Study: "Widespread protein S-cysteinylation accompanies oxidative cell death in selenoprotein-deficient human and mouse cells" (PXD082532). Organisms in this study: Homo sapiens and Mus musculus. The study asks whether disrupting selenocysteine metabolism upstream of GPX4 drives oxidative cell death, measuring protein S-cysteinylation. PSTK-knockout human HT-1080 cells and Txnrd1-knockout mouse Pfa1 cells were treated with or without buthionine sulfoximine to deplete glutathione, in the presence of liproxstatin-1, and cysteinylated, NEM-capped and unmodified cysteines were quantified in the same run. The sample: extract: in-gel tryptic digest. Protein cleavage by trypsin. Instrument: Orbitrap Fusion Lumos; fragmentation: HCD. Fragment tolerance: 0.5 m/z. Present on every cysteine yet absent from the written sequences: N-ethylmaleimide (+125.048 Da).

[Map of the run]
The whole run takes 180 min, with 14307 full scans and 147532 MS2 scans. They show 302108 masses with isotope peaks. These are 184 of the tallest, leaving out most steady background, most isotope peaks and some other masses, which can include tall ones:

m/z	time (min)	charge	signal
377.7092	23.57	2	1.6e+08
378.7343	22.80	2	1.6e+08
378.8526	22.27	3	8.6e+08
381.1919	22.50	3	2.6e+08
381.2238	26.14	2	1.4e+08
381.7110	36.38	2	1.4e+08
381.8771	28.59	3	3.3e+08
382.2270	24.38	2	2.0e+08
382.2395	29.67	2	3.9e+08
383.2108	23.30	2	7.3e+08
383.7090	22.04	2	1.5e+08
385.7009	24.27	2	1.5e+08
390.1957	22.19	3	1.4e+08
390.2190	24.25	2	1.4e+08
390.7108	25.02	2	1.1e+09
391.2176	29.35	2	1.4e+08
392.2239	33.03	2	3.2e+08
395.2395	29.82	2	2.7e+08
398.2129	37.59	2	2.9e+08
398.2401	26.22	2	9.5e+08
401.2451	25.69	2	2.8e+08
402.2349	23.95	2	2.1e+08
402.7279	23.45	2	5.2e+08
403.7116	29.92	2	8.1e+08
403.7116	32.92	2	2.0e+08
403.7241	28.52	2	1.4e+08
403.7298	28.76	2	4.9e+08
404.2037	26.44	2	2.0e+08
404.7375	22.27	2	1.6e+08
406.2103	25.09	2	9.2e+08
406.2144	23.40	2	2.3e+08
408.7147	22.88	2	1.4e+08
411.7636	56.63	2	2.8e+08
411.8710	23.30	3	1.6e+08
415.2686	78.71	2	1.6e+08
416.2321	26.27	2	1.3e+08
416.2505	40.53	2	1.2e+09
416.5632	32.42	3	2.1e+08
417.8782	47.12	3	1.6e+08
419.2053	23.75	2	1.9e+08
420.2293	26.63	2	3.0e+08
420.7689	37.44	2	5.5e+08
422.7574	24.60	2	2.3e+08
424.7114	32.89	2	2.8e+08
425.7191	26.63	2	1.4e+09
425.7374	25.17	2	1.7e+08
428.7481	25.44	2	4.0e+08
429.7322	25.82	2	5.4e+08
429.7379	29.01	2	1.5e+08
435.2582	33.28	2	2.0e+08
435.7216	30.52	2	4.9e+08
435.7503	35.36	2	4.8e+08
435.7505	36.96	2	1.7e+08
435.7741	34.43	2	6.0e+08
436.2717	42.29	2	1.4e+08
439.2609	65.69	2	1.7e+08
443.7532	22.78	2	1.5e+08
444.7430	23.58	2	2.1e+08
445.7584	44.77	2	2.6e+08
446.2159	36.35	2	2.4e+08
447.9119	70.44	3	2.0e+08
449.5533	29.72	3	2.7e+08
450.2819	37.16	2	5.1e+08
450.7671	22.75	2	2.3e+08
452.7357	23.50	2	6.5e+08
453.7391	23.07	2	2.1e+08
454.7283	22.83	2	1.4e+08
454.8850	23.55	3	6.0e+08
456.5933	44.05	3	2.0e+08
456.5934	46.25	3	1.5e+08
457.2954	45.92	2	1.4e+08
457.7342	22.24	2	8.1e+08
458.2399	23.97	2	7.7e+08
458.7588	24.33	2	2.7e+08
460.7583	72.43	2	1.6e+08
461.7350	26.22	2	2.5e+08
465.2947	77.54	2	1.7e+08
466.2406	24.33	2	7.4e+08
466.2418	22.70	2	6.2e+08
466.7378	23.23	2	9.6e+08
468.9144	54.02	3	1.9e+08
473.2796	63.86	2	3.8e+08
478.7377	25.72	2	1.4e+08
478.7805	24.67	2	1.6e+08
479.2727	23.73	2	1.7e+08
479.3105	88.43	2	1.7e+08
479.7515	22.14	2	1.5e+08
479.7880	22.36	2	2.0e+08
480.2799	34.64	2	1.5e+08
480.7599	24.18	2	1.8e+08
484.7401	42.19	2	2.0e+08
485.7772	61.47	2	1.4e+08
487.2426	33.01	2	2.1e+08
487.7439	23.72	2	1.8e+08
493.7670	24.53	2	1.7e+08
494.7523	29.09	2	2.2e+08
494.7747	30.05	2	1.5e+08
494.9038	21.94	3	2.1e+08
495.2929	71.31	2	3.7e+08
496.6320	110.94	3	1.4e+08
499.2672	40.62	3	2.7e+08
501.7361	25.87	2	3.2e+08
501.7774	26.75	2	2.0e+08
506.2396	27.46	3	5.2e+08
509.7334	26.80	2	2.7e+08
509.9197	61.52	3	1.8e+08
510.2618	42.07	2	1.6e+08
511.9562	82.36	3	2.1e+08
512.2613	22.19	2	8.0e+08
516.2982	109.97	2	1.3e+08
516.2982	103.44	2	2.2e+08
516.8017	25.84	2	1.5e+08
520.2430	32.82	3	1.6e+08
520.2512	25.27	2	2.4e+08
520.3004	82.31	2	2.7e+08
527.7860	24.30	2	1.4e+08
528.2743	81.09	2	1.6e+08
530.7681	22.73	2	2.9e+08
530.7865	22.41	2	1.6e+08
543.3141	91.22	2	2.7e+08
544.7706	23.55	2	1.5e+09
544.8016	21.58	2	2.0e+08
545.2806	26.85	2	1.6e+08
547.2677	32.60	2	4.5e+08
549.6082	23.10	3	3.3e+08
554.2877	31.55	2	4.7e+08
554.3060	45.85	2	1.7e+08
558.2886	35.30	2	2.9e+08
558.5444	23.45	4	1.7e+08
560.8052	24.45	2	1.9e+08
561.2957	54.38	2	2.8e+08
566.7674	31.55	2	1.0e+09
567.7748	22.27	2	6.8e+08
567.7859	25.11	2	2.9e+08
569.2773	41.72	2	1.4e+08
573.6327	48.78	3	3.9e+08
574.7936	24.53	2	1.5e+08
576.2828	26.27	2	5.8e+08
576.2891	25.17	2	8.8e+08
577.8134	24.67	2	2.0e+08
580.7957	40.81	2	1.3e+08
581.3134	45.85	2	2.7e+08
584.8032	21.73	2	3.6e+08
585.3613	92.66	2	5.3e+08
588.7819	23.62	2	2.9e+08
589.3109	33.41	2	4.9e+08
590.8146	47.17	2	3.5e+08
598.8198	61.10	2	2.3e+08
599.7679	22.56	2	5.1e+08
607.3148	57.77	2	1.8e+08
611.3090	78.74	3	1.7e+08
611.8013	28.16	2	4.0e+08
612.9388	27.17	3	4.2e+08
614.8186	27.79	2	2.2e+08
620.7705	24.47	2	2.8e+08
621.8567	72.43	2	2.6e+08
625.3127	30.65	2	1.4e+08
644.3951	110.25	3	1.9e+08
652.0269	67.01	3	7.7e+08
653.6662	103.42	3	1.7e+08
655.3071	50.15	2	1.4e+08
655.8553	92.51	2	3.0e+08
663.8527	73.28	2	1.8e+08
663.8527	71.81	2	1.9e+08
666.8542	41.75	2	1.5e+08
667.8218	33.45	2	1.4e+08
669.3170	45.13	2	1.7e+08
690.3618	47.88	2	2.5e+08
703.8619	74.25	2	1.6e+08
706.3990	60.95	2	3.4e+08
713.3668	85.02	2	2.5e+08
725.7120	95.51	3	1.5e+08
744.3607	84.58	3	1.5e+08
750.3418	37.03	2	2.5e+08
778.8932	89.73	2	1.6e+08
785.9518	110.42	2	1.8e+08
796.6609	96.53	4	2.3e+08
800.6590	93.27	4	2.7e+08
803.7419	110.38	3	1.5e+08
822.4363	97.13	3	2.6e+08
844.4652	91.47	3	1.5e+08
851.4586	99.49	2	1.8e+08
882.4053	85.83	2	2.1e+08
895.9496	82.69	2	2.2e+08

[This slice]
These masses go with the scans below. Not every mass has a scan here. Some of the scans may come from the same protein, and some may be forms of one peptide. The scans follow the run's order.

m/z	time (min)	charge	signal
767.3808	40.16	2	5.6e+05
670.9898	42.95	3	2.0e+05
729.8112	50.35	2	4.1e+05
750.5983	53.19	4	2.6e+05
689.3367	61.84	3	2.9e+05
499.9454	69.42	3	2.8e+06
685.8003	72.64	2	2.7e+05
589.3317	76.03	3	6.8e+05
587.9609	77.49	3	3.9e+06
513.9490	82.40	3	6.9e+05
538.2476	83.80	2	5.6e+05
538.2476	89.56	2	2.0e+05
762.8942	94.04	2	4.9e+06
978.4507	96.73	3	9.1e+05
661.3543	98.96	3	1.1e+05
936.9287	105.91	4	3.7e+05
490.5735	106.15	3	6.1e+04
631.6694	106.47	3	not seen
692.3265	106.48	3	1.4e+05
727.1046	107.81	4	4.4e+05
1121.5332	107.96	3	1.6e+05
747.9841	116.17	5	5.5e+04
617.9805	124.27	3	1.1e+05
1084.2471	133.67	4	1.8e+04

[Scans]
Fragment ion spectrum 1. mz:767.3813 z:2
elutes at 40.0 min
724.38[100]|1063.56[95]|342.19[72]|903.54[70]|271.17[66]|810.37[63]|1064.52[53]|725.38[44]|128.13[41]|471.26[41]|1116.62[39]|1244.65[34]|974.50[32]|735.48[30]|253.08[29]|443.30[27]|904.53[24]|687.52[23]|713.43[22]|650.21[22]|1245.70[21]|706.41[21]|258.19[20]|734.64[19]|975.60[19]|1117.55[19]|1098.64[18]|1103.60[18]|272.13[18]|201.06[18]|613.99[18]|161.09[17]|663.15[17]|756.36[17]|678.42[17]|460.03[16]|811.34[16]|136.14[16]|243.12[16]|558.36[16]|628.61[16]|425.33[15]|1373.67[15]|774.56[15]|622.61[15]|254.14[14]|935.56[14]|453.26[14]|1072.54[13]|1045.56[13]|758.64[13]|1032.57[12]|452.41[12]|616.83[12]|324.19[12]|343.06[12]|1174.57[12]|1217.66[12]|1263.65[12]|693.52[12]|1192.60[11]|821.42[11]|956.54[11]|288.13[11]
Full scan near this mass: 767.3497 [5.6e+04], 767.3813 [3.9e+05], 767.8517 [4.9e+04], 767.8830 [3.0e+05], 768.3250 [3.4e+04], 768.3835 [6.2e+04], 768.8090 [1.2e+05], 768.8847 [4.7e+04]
Peptide call: [Acetyl]-LDAEPRPPPTQEAA
Reliability: 0.85
Competing matches: something unlisted [0.15]
From: Phenylalanine--tRNA ligase alpha subunit (FARSA, Q9Y285, Homo sapiens)
Annotated peaks:
ion	m/z
a1	128.13
y2	161.09
a2	243.12
b2-H2O	253.08
b2	271.17
b3-H2O	324.19
b3	342.19
a4	443.30
b4-H2O	453.26
b4	471.26
b12^2	687.52
b6-H2O	706.41
y7	713.43
b6	724.38
b6+i	725.38
parent-H2O^2	758.64
y8	810.37
y8+i	811.34
b7	821.42
y10-H2O	1045.56
y10	1063.56
y10+i	1064.52
b10-H2O	1098.64
b10	1116.62
b10+i	1117.55
y11-H2O	1174.57
y11	1192.60
b11	1244.65
b11+i	1245.70
y12	1263.65
b12	1373.67

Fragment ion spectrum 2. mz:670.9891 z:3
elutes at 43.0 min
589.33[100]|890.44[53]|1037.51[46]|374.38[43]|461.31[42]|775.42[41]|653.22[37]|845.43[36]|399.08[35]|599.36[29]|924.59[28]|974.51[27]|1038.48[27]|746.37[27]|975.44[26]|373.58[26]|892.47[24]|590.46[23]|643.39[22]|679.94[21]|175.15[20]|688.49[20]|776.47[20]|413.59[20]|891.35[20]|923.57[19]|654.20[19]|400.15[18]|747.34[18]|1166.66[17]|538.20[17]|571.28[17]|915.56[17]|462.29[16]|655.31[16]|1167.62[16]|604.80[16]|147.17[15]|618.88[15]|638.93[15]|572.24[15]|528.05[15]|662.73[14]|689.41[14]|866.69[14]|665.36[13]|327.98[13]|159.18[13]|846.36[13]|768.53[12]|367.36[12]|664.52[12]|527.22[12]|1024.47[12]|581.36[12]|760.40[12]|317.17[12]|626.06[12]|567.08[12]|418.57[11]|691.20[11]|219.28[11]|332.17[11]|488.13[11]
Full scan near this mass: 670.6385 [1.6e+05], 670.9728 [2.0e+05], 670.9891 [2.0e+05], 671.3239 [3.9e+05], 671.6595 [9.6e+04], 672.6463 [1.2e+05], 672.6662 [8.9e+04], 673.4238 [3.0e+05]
Peptide call: no reliable match

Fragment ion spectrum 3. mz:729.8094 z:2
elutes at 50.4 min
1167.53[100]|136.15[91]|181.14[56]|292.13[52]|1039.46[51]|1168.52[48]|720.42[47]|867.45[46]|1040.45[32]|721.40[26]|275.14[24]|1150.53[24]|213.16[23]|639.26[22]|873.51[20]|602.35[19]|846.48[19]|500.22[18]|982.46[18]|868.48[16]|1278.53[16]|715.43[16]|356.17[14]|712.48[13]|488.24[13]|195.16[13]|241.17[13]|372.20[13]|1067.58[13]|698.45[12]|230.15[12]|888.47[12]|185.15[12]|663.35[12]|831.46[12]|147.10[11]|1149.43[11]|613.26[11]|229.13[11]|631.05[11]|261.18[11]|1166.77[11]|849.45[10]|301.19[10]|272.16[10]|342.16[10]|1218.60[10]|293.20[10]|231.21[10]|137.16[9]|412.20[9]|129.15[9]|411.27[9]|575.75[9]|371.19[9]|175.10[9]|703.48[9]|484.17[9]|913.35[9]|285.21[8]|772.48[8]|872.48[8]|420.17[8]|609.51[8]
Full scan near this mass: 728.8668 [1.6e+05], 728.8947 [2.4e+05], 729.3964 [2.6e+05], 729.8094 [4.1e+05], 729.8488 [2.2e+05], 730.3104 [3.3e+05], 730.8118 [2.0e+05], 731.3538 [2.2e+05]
Peptide call: YQQGDFGYCPR
Reliability: 0.99
From: Casein kinase II subunit beta (CSNK2B, P67870, Homo sapiens)
Annotated peaks:
ion	m/z
y1	175.10
y2	272.16
b2-NH3	275.14
b2	292.13
b3	420.17
y3	500.22
y4	663.35
y5	720.42
y5+i	721.40
y6	867.45
y6+i	868.48
y7	982.46
y8	1039.46
y8+i	1040.45
y9-NH3	1150.53
y9	1167.53
y9+i	1168.52
y10-NH3	1278.53

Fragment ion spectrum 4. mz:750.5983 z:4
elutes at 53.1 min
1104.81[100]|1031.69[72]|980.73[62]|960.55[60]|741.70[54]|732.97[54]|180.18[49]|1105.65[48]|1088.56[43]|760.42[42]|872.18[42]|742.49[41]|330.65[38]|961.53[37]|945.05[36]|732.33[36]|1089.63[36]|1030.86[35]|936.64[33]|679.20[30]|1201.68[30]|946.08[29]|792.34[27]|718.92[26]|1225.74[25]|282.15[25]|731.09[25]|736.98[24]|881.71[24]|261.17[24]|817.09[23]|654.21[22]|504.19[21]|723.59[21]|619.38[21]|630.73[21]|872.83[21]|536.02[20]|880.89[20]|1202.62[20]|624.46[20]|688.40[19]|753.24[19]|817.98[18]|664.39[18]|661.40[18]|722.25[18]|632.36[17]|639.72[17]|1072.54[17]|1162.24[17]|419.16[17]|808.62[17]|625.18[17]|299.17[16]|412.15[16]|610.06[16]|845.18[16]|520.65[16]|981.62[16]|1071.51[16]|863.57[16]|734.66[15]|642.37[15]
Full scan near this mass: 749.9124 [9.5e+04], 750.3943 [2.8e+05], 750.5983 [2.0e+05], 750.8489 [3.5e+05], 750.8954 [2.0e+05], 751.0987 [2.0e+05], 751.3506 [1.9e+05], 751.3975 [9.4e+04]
Peptide call: LM[Oxidation]AAM[Oxidation]EIFTAQQQEDIKDEDEREAR
Reliability: 0.99
From: FAS-associated factor 1 (FAF1, Q9UNN5, Homo sapiens)
Annotated peaks:
ion	m/z
b2	261.17
y5^2	330.65
y10^2 or y15^3	630.73
y5-H2O	642.37
y16^3	654.21
b6	679.20
y11^2	688.40
y18^3	736.98
y12^2	753.24
b7	792.34
y13^2	817.09
y14^2	880.89
y15^2	945.05
y16^2	980.73
y17^2	1030.86
y18^2	1104.81
y20^2	1225.74

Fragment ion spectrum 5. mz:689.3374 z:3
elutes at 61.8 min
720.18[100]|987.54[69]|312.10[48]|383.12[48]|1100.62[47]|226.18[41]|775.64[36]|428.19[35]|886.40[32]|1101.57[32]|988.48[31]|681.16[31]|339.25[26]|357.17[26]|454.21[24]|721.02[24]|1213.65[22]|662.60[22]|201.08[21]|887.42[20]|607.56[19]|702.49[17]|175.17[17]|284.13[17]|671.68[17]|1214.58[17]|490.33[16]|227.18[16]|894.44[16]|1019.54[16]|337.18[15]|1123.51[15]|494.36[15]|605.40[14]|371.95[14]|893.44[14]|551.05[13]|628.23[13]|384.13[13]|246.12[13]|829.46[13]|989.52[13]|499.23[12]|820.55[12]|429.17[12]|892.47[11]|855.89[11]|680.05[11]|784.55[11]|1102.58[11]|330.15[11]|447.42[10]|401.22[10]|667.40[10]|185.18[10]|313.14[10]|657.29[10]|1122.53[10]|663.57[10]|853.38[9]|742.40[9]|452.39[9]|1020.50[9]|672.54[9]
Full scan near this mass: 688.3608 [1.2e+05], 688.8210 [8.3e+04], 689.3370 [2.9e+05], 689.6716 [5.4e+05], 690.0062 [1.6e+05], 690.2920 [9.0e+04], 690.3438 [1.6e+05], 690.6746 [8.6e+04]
Peptide call: CQAAEPQIITGSHDTTIR
Reliability: 0.99
From: Pleiotropic regulator 1 (PLRG1, O43660, Homo sapiens)
Annotated peaks:
ion	m/z
y1	175.17
a1	201.08
y9^3	330.15
b2	357.17
y6^2	371.95
b3	428.19
b3+i	429.17
y4	490.33
y9^2	494.36
b4	499.23
y10^2	551.05
y5	605.40
y11^2	607.56
b5	628.23
y12^2	671.68
y13^2	720.18
y6	742.40
y14-H2O^2	775.64
y14^2	784.55
y7	829.46
b7	853.38
y8	886.40
y8+i	887.42
y9	987.54
y9+i	988.48
y10	1100.62
y10+i	1101.57
y11	1213.65
y11+i	1214.58

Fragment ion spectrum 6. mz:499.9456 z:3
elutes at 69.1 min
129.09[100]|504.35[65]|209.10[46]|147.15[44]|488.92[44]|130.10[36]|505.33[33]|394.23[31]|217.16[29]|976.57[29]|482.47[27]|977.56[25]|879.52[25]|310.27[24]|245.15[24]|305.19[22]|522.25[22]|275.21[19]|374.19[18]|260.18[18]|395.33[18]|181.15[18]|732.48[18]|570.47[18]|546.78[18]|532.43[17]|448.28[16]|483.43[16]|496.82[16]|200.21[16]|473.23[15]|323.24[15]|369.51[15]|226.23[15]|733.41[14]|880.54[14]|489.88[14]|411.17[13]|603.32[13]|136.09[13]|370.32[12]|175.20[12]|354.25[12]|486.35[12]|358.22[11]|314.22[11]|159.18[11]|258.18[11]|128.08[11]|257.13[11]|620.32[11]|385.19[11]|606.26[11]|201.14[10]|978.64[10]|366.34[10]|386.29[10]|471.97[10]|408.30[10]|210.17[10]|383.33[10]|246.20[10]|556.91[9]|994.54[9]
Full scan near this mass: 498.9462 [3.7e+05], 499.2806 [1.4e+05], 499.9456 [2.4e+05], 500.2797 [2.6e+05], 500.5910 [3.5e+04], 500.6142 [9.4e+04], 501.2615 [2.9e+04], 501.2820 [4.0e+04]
Peptide call: HANAKPFEVPFLK
Reliability: 0.99
From: ADP-sugar pyrophosphatase (NUDT5, Q9UKK9, Homo sapiens)
Annotated peaks:
ion	m/z
y1-H2O	129.09
y1	147.15
a2	181.15
b2	209.10
y2	260.18
b3-H2O	305.19
b6^2	310.27
b3	323.24
b4	394.23
b8^2	448.28
y4-H2O	486.35
y8^2	488.92
y4	504.35
b5	522.25
b10^2	546.78
y5	603.32
b11^2	620.32
y6	732.48
y7	879.52
y7+i	880.54
y8	976.57
b9	994.54

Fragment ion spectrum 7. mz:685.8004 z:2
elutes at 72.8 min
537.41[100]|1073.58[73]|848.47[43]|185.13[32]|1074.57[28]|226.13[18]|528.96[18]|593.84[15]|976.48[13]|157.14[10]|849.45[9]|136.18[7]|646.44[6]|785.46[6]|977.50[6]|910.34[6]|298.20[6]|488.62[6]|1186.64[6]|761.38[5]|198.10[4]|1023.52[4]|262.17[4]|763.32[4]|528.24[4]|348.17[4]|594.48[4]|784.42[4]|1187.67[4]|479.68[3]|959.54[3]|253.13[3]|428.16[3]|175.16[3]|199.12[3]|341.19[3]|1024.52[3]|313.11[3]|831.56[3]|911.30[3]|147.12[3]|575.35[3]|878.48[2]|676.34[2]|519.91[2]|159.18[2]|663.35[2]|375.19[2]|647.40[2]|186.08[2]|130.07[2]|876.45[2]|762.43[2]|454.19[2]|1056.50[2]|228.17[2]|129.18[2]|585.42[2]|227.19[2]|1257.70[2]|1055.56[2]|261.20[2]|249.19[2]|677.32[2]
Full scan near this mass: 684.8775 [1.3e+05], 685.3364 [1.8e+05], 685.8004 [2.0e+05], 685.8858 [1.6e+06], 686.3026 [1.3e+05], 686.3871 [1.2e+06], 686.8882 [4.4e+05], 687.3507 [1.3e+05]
Peptide call: SPYLFSCGEDK
Reliability: 0.85
Competing matches: something unlisted [0.15]
From: Pleiotropic regulator 1 (PLRG1, O43660, Homo sapiens)
Annotated peaks:
ion	m/z
y1-H2O	129.18
y1-NH3	130.07
imm Y	136.18
y1	147.12
a2	157.14
b2	185.13
y2	262.17
b3	348.17
y9^2	593.84
y5	676.34
y6	763.32
y7	910.34
y7+i	911.30
y8	1023.52
y8+i	1024.52
y9	1186.64
y9+i	1187.67

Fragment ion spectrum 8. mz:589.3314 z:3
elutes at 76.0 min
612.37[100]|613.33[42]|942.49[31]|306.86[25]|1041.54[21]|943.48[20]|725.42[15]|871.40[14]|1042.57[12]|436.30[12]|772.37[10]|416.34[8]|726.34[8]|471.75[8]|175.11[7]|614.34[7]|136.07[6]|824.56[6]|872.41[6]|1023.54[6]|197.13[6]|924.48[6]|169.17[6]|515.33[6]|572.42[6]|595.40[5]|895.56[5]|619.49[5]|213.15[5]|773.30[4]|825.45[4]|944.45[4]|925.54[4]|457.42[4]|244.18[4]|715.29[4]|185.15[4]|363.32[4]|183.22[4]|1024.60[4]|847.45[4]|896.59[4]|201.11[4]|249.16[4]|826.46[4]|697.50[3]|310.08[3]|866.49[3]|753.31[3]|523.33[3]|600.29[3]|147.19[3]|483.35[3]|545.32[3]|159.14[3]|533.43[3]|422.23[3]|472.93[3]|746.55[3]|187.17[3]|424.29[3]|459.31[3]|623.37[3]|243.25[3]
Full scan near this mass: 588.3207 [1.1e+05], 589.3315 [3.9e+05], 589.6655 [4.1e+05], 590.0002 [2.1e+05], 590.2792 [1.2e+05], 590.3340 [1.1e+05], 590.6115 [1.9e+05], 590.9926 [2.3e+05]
Peptide call: [Acetyl]-KEQTADGVAVIPVLQR
Reliability: 0.35
Competing matches: something unlisted [0.65]
From: ADP-sugar pyrophosphatase (NUDT5, Q9UKK9, Homo sapiens), if the peptide is right
Annotated peaks:
ion	m/z
y1	175.11
y5^2	306.86
y3	416.34
b8^2	436.30
b9^2	471.75
y4	515.33
y5-NH3	595.40
b5	600.29
y5	612.37
y5+i	613.33
y12^2	619.49
b6	715.29
y6	725.42
y6+i	726.34
b7	772.37
b7+i	773.30
y7	824.56
y7+i	825.45
b8	871.40
b8+i	872.41
y8	895.56
b9-H2O	924.48
b9-H2O+i	925.54
b9	942.49
b9+i	943.48
b10-H2O	1023.54
b10-H2O+i	1024.60
b10	1041.54
b10+i	1042.57

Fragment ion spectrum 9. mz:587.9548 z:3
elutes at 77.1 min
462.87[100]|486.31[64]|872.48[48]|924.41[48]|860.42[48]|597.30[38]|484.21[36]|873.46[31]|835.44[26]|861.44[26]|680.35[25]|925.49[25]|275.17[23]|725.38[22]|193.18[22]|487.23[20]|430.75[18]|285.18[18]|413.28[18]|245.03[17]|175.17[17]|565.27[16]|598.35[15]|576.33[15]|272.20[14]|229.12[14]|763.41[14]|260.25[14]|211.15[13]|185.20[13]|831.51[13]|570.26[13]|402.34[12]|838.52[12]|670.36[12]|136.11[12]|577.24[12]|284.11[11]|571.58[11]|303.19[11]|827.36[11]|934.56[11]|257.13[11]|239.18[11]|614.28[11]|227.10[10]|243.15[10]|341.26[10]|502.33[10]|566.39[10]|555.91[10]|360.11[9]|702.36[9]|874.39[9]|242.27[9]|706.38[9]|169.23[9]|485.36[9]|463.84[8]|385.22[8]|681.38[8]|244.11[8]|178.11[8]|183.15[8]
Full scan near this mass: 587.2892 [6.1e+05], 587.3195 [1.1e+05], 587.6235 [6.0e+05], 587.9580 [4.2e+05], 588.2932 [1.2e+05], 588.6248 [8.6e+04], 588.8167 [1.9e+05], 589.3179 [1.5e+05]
Peptide call: DPAEALQLPM[Oxidation]DYVQR
Reliability: 0.99
From: Phenylalanine--tRNA ligase alpha subunit (FARSA, Q9Y285, Homo sapiens)
Annotated peaks:
ion	m/z
imm Y	136.11
y1	175.17
a2	185.20
b3	284.11
y2-H2O	285.18
y2	303.19
y3-NH3 or a4	385.22
y3	402.34
b4	413.28
y7^2	462.87
b5	484.21
b5+i	485.36
y4	565.27
b6	597.30
b6+i	598.35
y5	680.35
y5+i	681.38
b7	725.38
y6	827.36
b8	838.52
y7	924.41
y7+i	925.49

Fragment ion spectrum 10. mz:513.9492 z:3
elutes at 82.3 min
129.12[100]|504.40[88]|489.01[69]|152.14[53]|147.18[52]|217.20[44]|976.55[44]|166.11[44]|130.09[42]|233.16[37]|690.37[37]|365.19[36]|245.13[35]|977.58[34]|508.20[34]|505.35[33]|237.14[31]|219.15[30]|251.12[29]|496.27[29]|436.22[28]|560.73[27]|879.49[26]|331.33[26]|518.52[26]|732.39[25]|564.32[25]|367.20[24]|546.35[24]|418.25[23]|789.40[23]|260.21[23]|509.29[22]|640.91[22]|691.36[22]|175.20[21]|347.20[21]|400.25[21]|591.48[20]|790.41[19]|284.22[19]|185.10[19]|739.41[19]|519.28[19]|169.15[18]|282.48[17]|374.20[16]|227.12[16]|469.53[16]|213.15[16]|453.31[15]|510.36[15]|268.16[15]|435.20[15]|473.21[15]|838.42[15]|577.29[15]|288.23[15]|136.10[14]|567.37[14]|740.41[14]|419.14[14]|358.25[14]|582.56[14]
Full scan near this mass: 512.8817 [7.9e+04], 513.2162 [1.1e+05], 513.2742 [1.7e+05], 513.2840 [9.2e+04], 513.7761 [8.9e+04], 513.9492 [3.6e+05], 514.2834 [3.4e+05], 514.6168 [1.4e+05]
Relative to scan 6, the neutral mass is about 42.01 Da heavier. Recurring here: scan 6's y1, y2, y4, y6, y7, y8 and y8^2. Moved by the same mass, divided by the ion's charge: scan 6's b2 to 251.12, b3 to 365.19, b4 to 436.22, b5 to 564.32, b6^2 to 331.33.
Peptide call: [Acetyl]-HANAKPFEVPFLK
Reliability: 0.85
Competing matches: something unlisted [0.15]
From: ADP-sugar pyrophosphatase (NUDT5, Q9UKK9, Homo sapiens)
Annotated peaks:
ion	m/z
y1-H2O	129.12
y1	147.18
a1	152.14
b2-H2O	233.16
b2	251.12
y2	260.21
b6^2	331.33
b3-H2O	347.20
b3	365.19
y6^2	367.20
b4-H2O	418.25
b4	436.22
b8^2	469.53
y8^2	489.01
y4	504.40
y4+i	505.35
parent-H2O^3	508.20
b5	564.32
b10^2	567.37
b11^2	640.91
y6	732.39
y7	879.49
y8	976.55
y8+i	977.58

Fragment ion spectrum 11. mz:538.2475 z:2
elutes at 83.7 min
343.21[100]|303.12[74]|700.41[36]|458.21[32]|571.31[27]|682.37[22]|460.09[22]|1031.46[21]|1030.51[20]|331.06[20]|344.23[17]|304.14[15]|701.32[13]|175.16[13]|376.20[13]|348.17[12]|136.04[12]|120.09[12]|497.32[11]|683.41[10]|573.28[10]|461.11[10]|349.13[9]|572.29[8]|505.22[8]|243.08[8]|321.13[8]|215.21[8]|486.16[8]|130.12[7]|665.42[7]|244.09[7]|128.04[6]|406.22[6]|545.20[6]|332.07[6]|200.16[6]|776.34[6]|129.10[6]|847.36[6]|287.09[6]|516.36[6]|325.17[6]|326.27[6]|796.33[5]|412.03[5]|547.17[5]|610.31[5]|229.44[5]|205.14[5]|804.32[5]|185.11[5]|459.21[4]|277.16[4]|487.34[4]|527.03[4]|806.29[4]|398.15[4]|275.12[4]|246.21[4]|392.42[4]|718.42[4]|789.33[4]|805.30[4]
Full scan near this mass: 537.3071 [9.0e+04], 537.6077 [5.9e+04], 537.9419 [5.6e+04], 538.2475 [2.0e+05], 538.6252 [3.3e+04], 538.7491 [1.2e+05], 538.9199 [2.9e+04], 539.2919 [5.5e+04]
Peptide call: CFELDPAR
Reliability: 0.99
From: Cell division cycle protein 20 homolog (CDC20, Q12834, Homo sapiens)
Annotated peaks:
ion	m/z
imm F	120.09
y1	175.16
y2	246.21
y3-H2O	325.17
y3	343.21
a2	348.17
b2	376.20
y4	458.21
y4+i	459.21
b3	505.22
y5	571.31
y5+i	572.29
y6-H2O	682.37
y6	700.41
y6+i	701.32

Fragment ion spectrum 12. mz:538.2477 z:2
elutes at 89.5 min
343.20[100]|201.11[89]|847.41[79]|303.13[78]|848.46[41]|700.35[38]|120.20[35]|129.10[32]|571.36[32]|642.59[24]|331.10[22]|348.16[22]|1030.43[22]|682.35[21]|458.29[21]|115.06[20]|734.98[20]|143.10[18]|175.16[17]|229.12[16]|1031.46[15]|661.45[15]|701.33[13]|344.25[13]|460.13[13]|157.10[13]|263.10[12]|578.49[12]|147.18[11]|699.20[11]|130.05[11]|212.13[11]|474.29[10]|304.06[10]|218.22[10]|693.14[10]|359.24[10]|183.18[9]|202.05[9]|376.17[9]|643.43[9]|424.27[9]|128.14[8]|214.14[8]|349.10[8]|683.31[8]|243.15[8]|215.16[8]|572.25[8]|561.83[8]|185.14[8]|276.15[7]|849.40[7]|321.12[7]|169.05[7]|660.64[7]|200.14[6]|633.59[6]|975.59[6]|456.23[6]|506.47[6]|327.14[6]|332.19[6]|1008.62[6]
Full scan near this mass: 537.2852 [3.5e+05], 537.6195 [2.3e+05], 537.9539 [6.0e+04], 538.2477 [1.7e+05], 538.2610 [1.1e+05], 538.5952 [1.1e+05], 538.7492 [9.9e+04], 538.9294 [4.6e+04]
The same precursor as scan 11, but 6 min later. The peaks in common include scan 11's b2, y1, y3, y4, y5 and y6.
Peptide call: CFELDPAR
Reliability: 0.99
From: Cell division cycle protein 20 homolog (CDC20, Q12834, Homo sapiens)
Annotated peaks:
ion	m/z
imm F	120.20
y1-H2O	157.10
y1	175.16
a1	201.11
y2-NH3	229.12
y3	343.20
a2	348.16
b2	376.17
y7^2	424.27
y4	458.29
y5	571.36
y5+i	572.25
y6-H2O	682.35
y6	700.35
y6+i	701.33
y7	847.41
y7+i	848.46

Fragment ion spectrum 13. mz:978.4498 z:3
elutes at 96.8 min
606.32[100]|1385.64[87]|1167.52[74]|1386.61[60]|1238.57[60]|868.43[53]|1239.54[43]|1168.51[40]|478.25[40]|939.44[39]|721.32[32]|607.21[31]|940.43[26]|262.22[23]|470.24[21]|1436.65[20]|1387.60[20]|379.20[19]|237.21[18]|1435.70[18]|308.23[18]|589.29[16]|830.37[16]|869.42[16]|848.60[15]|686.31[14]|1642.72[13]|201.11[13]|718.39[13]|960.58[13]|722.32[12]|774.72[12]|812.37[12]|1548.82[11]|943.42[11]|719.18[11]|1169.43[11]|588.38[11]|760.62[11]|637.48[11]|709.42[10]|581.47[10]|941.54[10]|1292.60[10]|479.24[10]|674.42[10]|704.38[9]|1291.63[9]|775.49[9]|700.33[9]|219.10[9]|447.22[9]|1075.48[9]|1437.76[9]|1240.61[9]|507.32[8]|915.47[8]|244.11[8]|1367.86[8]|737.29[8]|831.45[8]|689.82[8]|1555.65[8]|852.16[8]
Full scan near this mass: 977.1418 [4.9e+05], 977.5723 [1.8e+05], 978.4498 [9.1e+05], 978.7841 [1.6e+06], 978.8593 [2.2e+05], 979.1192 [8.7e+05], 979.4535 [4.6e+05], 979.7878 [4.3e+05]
Peptide call: VHAAVQPGSLDSESGIFACAFDQSESR
Reliability: 0.99
From: Pleiotropic regulator 1 (PLRG1, O43660, Homo sapiens)
Annotated peaks:
ion	m/z
b2-H2O	219.10
b2	237.21
y2-H2O	244.11
y2	262.22
b3	308.23
b4	379.20
y8^2	470.24
y4	478.25
y4+i	479.24
b6-H2O or y5-H2O	588.38
y5-NH3 or b6-NH3	589.29
y5 or b6	606.32
b13-H2O^2	637.48
b7-NH3	686.31
b14^2	689.82
y6-NH3	704.38
b15-H2O^2	709.42
b15^2	718.39
y6	721.32
y6+i	722.32
b9-NH3	830.37
b9-NH3+i	831.45
b17^2	848.60
y7	868.43
y7+i	869.42
y8	939.44
y8+i	940.43
b10	960.58
b11	1075.48
y9	1167.52
y9+i	1168.51
y10	1238.57
y10+i	1239.54
b13	1291.63
y11	1385.64
y11+i	1386.61
b15	1435.70
b16	1548.82
y13	1555.65
y14	1642.72

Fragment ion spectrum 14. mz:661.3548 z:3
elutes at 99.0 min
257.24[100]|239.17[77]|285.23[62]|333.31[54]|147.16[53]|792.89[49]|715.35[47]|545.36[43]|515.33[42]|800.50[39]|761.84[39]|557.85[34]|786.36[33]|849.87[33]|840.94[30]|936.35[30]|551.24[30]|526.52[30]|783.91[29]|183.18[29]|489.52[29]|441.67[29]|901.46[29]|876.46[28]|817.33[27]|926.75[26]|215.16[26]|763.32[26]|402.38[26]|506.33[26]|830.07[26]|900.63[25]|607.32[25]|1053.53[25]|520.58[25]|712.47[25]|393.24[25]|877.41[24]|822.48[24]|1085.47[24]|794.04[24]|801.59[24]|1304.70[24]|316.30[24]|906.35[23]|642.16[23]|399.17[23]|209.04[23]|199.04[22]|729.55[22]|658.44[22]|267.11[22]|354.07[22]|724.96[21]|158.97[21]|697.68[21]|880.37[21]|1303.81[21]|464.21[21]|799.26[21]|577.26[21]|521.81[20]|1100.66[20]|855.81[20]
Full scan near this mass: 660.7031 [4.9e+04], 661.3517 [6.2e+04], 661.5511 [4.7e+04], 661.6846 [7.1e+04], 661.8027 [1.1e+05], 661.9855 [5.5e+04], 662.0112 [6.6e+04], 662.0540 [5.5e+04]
Peptide call: [Acetyl]-ELISGHGFAQNQLVIWK
Reliability: 0.85
Competing matches: something unlisted [0.15]
From: Cell division cycle protein 20 homolog (CDC20, Q12834, Homo sapiens)
Annotated peaks:
ion	m/z
y1	147.16
a2	257.24
b2-H2O	267.11
b2	285.23
y2	333.31
y4	545.36
y5	658.44
y14-H2O^2	783.91
y6	786.36
y14^2	792.89
y15^2	849.87
y7	900.63
y16^2	906.35
y11	1303.81

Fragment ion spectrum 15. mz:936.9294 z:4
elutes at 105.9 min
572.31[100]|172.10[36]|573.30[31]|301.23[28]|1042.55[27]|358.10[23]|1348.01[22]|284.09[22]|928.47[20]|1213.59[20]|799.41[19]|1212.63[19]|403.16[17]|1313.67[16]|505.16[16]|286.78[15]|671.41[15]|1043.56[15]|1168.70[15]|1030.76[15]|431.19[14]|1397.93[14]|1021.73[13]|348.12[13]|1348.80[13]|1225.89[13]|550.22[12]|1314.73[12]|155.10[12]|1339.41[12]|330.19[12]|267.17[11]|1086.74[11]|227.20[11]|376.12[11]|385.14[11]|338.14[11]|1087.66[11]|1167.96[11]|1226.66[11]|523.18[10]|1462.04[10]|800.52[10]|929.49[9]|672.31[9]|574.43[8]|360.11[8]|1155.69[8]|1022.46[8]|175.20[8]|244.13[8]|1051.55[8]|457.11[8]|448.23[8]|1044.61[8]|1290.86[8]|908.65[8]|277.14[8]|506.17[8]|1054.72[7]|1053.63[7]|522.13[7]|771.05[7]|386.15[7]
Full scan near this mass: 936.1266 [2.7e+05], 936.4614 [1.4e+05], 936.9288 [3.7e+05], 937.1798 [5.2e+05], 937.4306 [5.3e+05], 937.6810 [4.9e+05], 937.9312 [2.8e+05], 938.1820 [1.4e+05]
Peptide call: GNEFFCEVDEDYIQDKFNLTGLNEQVPHYR
Reliability: 0.99
From: Casein kinase II subunit beta (CSNK2B, P67870, Homo sapiens)
Annotated peaks:
ion	m/z
b2-NH3	155.10
b2	172.10
y1	175.20
b3-NH3	284.09
y4^2	286.78
b3	301.23
y2	338.14
b4-NH3	431.19
b4	448.23
y3-H2O	457.11
y4	572.31
y4+i	573.30
y5	671.41
y5+i	672.31
y13^2	771.05
y6	799.41
y6+i	800.52
y15^2	908.65
y7	928.47
y7+i	929.49
y8	1042.55
y8+i	1043.56
b8	1051.55
y18^2	1086.74
y9	1155.69
y10	1212.63
y20^2	1225.89
y11	1313.67
y11+i	1314.73
y22^2	1348.01
y24^2	1462.04

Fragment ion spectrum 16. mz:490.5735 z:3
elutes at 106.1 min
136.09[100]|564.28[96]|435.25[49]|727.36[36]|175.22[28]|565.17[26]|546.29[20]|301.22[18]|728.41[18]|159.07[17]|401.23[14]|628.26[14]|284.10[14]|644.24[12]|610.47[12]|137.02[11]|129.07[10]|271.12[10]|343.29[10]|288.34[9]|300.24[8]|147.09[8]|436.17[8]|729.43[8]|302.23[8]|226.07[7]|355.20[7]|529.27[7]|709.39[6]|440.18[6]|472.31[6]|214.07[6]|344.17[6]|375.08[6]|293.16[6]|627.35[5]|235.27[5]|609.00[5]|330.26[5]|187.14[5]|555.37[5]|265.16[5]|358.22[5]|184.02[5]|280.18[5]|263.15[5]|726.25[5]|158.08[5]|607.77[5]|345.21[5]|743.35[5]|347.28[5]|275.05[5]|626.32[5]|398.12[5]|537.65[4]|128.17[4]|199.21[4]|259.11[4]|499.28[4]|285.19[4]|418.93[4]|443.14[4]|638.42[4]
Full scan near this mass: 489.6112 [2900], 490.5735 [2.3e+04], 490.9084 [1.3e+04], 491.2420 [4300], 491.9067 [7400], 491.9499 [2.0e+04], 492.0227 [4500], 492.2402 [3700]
Peptide call: WNVEDVYEFIR
Reliability: 0.99
From: Polyhomeotic-like protein 2 (PHC2, Q8IXK0, Homo sapiens)
Annotated peaks:
ion	m/z
imm Y	136.09
y1-NH3	158.08
imm W	159.07
y1	175.22
y2-NH3	271.12
b2-NH3	284.10
b2	301.22
y3	435.25
y3+i	436.17
b4	529.27
y4-H2O	546.29
y4	564.28
y4+i	565.17
b5	644.24
y5	727.36
y5+i	728.41
b6	743.35

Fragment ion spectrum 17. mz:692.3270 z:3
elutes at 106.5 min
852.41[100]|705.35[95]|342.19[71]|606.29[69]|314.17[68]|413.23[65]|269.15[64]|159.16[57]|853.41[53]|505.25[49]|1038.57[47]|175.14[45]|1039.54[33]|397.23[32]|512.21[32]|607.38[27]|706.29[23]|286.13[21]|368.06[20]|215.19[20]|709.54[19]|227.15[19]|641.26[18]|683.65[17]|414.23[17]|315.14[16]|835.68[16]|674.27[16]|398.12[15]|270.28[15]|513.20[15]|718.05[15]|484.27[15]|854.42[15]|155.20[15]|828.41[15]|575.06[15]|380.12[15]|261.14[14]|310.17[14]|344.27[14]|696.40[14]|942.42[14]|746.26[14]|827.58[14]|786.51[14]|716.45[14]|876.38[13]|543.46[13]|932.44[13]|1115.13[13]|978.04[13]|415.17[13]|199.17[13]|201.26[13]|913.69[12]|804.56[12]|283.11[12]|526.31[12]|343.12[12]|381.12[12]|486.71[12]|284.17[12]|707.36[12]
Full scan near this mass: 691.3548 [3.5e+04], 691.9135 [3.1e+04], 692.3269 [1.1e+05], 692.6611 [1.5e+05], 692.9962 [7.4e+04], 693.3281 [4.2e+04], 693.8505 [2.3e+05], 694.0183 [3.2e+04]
Peptide call: CIAVEPGNQWFVTGSADR
Reliability: 0.99
From: Pleiotropic regulator 1 (PLRG1, O43660, Homo sapiens)
Annotated peaks:
ion	m/z
imm W	159.16
y1	175.14
a2	314.17
b2	342.19
b3	413.23
b3+i	414.23
a4	484.27
y5	505.25
b4	512.21
y6	606.29
y6+i	607.38
b5	641.26
y7	705.35
y7+i	706.29
y13^2	718.05
y8	852.41
y8+i	853.41
y9	1038.57
y9+i	1039.54

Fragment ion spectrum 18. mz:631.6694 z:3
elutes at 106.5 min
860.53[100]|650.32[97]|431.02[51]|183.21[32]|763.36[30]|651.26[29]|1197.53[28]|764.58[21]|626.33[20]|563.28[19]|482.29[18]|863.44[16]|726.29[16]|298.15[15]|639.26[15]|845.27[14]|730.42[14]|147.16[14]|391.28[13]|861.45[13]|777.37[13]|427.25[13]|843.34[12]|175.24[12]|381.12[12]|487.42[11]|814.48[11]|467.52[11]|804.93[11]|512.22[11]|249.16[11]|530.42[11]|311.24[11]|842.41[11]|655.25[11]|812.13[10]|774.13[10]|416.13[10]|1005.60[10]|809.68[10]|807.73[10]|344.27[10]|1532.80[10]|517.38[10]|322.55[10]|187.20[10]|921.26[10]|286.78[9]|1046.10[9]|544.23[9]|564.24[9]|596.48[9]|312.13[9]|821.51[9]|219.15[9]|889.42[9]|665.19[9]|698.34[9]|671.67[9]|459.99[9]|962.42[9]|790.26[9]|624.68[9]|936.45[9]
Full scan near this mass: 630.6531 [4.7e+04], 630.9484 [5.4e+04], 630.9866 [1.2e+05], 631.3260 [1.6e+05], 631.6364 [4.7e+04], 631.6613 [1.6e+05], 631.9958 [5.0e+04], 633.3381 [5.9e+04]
Peptide call: ITM[Oxidation]PIAFNEPLSFLQR
Reliability: 0.99
From: Oxysterol-binding protein-related protein 2 (OSBPL2, Q9H1P3, Homo sapiens)
Annotated peaks:
ion	m/z
y1	175.24
a2	187.20
y3	416.13
y7^2	431.02
b9^2	517.38
y4	563.28
y4+i	564.24
y5	650.32
y5+i	651.26
b13-H2O^2	730.42
y6	763.36
b7	790.26
y7-H2O	842.41
y7	860.53
y7+i	861.45

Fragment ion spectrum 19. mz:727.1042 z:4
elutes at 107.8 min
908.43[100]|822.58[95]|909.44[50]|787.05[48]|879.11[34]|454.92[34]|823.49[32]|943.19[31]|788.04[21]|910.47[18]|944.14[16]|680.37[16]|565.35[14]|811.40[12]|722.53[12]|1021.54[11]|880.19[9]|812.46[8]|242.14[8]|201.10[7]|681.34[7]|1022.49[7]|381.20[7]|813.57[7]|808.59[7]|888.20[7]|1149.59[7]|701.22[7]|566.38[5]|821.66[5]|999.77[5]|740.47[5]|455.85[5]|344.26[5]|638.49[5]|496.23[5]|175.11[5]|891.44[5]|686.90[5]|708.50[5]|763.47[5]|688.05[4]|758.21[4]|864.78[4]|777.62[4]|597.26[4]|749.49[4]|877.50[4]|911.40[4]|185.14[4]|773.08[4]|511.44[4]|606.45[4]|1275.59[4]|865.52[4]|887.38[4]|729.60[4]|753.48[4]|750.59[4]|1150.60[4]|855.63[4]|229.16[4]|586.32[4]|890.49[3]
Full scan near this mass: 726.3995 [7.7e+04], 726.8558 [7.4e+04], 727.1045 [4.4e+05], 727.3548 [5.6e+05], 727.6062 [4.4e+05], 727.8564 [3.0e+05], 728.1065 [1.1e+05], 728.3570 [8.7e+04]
Compared with scan 9, the neutral mass is about 1143.55 Da heavier. Recurring here: that scan's y1, y4 and y5.
Peptide call: DQHDTFFLRDPAEALQLPMDYVQR
Reliability: 0.99
From: Phenylalanine--tRNA ligase alpha subunit (FARSA, Q9Y285, Homo sapiens)
Annotated peaks:
ion	m/z
y1	175.11
b3	381.20
y7^2	454.92
b4	496.23
y4	565.35
y4+i	566.38
b5	597.26
y5	680.37
y5+i	681.34
b11^2	686.90
b12^2	722.53
b13^2	787.05
y6	811.40
y6+i	812.46
b14^2	822.58
b15^2	879.11
y7-H2O	890.49
y7	908.43
y7+i	909.44
b16^2	943.19
y8	1021.54
y8+i	1022.49
y9	1149.59
y9+i	1150.60
b10	1275.59

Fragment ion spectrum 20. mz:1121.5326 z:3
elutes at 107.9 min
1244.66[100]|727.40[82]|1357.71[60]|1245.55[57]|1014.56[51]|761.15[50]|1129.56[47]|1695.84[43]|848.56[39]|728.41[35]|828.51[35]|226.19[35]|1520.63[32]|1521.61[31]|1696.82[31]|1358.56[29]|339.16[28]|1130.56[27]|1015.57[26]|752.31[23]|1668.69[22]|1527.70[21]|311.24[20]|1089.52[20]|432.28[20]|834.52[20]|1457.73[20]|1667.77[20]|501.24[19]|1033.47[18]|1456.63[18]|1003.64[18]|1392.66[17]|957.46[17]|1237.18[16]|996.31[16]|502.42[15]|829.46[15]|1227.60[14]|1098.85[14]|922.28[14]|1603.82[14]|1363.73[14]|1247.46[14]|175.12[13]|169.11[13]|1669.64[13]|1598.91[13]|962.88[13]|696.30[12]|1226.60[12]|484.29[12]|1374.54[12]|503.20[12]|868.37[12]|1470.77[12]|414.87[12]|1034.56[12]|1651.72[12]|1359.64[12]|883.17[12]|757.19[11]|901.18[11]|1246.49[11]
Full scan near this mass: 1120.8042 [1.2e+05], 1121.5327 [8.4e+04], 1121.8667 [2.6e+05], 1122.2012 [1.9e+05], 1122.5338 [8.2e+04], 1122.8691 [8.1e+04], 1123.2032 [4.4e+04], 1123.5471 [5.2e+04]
Peptide call: QFRPPM[Oxidation]GGYCIEFPAGLIDDGETPEAAALR
Reliability: 0.99
From: ADP-sugar pyrophosphatase (NUDT5, Q9UKK9, Homo sapiens)
Annotated peaks:
ion	m/z
y1	175.12
y8^2	414.87
b3	432.28
y5-NH3	484.29
y5	501.24
b11^2	696.30
y7	727.40
y7+i	728.41
b12^2	761.15
y8	828.51
y8+i	829.46
b13^2	834.52
y17^2	848.56
b14^2	883.17
y18^2	922.28
y9	957.46
b17^2	1003.64
y10	1014.56
y10+i	1015.57
b9-NH3	1033.47
b9-NH3+i	1034.56
y11	1129.56
y11+i	1130.56
y12-H2O	1226.60
y12-NH3	1227.60
y12	1244.66
y12+i	1245.55
y13	1357.71
y13+i	1358.56
b11-NH3	1374.54
y14	1470.77
b12	1520.63
b12+i	1521.61
y15	1527.70
y16	1598.91
b13	1667.77
b13+i	1668.69
y17	1695.84
y17+i	1696.82

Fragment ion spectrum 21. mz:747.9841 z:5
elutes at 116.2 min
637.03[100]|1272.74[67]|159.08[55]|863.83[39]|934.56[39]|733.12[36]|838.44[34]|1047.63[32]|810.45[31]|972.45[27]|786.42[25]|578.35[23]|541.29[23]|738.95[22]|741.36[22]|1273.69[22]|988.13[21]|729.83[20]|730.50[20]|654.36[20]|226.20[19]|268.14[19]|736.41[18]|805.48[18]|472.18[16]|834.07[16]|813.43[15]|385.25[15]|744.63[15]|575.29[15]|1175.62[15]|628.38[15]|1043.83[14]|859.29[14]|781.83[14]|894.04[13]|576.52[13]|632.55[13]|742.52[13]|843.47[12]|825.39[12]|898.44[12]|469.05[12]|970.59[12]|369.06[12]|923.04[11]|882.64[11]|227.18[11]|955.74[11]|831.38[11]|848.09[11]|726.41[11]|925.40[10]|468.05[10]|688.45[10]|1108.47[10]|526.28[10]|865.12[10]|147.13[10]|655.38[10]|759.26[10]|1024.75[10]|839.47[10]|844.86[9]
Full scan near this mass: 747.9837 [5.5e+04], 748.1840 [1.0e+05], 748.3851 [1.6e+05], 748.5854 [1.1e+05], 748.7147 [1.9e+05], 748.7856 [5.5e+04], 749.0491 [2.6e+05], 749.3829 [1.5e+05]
Peptide call: unknown

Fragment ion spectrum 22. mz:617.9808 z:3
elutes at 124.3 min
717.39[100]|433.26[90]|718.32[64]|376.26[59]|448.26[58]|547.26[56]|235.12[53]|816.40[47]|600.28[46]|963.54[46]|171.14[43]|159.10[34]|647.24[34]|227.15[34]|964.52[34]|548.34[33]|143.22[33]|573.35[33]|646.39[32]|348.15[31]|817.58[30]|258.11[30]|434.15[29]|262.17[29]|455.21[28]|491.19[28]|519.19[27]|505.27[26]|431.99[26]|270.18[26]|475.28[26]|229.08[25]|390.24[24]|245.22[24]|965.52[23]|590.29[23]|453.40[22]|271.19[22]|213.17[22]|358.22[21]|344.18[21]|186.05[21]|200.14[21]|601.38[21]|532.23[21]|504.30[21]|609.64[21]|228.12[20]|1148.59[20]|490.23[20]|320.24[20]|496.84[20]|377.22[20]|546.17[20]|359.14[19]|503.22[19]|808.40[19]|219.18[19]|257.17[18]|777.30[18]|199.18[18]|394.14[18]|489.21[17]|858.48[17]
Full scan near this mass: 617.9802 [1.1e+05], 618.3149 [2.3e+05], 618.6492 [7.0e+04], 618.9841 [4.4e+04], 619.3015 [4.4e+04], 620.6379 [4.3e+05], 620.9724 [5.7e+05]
Peptide call: [Acetyl]-ADFGISAGQFVAVVWDK
Reliability: 0.99
From: Anamorsin (CIAPIN1, Q6FI81, Homo sapiens)
Annotated peaks:
ion	m/z
imm W	159.10
b2	229.08
y2	262.17
a3	348.15
b3-H2O	358.22
b3	376.26
b3+i	377.22
b4	433.26
b4+i	434.15
y3	448.26
b5 or y9^2	546.17
y4	547.26
y5	646.39
y6	717.39
y7	816.40
y7+i	817.58
y8	963.54
y8+i	964.52
y10	1148.59

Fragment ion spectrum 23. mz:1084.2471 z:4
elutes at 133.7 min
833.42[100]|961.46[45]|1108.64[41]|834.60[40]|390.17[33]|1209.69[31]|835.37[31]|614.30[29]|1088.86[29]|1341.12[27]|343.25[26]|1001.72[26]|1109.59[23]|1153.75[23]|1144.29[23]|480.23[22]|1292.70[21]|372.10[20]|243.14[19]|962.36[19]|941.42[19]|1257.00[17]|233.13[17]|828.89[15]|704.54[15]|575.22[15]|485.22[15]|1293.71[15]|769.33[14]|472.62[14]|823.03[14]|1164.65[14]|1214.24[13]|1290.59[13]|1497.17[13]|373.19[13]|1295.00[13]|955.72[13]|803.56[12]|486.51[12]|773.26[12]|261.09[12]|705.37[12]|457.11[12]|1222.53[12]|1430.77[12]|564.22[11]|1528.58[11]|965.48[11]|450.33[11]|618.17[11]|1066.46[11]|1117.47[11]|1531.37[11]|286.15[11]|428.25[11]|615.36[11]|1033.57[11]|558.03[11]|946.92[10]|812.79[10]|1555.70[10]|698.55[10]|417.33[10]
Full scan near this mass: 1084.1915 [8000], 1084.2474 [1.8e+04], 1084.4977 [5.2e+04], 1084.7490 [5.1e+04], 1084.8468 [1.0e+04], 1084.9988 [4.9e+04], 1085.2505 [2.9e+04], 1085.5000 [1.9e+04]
Peptide call: [Gln->pyro-Glu]-QIFLEM[Oxidation]GFTEM[Oxidation]PTDNFIESSFWNFDALFQPQQHPAR
Reliability: 0.99
From: Phenylalanine--tRNA ligase alpha subunit (FARSA, Q9Y285, Homo sapiens)
Annotated peaks:
ion	m/z
y3	343.25
b3	372.10
y7^2	417.33
y4	480.23
b4	485.22
b5	614.30
b5+i	615.36
y12^2	704.54
y7	833.42
y7+i	834.60
y8	961.46
y8+i	962.36
b8	965.48
y16^2	1001.72
b9	1066.46
y18^2	1088.86
y9	1108.64
y9+i	1109.59
y20^2	1209.69
y11	1292.70
y11+i	1293.71
y25^2	1497.17

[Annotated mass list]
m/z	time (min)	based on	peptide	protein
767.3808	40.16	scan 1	[Acetyl]-LDAEPRPPPTQEAA	FARSA
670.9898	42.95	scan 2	unknown	-
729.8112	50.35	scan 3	YQQGDFGYCPR	CSNK2B
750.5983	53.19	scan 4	LM[Oxidation]AAM[Oxidation]EIFTAQQQEDIKDEDEREAR	FAF1
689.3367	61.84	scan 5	CQAAEPQIITGSHDTTIR	PLRG1
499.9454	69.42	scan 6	HANAKPFEVPFLK	NUDT5
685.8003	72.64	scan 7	SPYLFSCGEDK	PLRG1
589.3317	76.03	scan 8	[Acetyl]-KEQTADGVAVIPVLQR (only a guess)	NUDT5, if the peptide is right
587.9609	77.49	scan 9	DPAEALQLPM[Oxidation]DYVQR	FARSA
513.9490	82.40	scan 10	[Acetyl]-HANAKPFEVPFLK	NUDT5
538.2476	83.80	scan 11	CFELDPAR	CDC20
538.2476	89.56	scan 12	CFELDPAR	CDC20
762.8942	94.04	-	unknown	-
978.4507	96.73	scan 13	VHAAVQPGSLDSESGIFACAFDQSESR	PLRG1
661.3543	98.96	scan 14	[Acetyl]-ELISGHGFAQNQLVIWK	CDC20
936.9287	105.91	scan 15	GNEFFCEVDEDYIQDKFNLTGLNEQVPHYR	CSNK2B
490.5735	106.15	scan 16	WNVEDVYEFIR	PHC2
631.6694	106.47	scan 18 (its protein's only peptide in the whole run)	ITM[Oxidation]PIAFNEPLSFLQR	OSBPL2 (rests on one peptide)
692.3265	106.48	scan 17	CIAVEPGNQWFVTGSADR	PLRG1
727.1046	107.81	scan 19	DQHDTFFLRDPAEALQLPMDYVQR	FARSA
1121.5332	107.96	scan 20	QFRPPM[Oxidation]GGYCIEFPAGLIDDGETPEAAALR	NUDT5
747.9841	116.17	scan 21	unknown	-
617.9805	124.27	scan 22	[Acetyl]-ADFGISAGQFVAVVWDK	CIAPIN1
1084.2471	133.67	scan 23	[Gln->pyro-Glu]-QIFLEM[Oxidation]GFTEM[Oxidation]PTDNFIESSFWNFDALFQPQQHPAR	FARSA

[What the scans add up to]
- Scans 1, 9, 19 and 23: 4 peptides of Phenylalanine--tRNA ligase alpha subunit (FARSA, Q9Y285, Homo sapiens). These scans cover residues 236-295 and 495-508 of its 508 residues.
- Scans 3 and 15: 2 peptides of Casein kinase II subunit beta (CSNK2B, P67870, Homo sapiens). These scans cover residues 18-47 and 101-111 of its 215 residues.
- Scans 5, 7, 13 and 17: 4 peptides of Pleiotropic regulator 1 (PLRG1, O43660, Homo sapiens). These scans cover residues 209-226, 258-268, 338-355 and 450-476 of its 514 residues.
- Scans 6, 10 and 20: 2 peptides of ADP-sugar pyrophosphatase (NUDT5, Q9UKK9, Homo sapiens). These scans cover residues 82-111 and 206-218 of its 219 residues. Scan 8 may belong here too.
- Scans 11, 12 and 14: 2 peptides of Cell division cycle protein 20 homolog (CDC20, Q12834, Homo sapiens). These scans cover residues 413-429 and 472-479 of its 499 residues.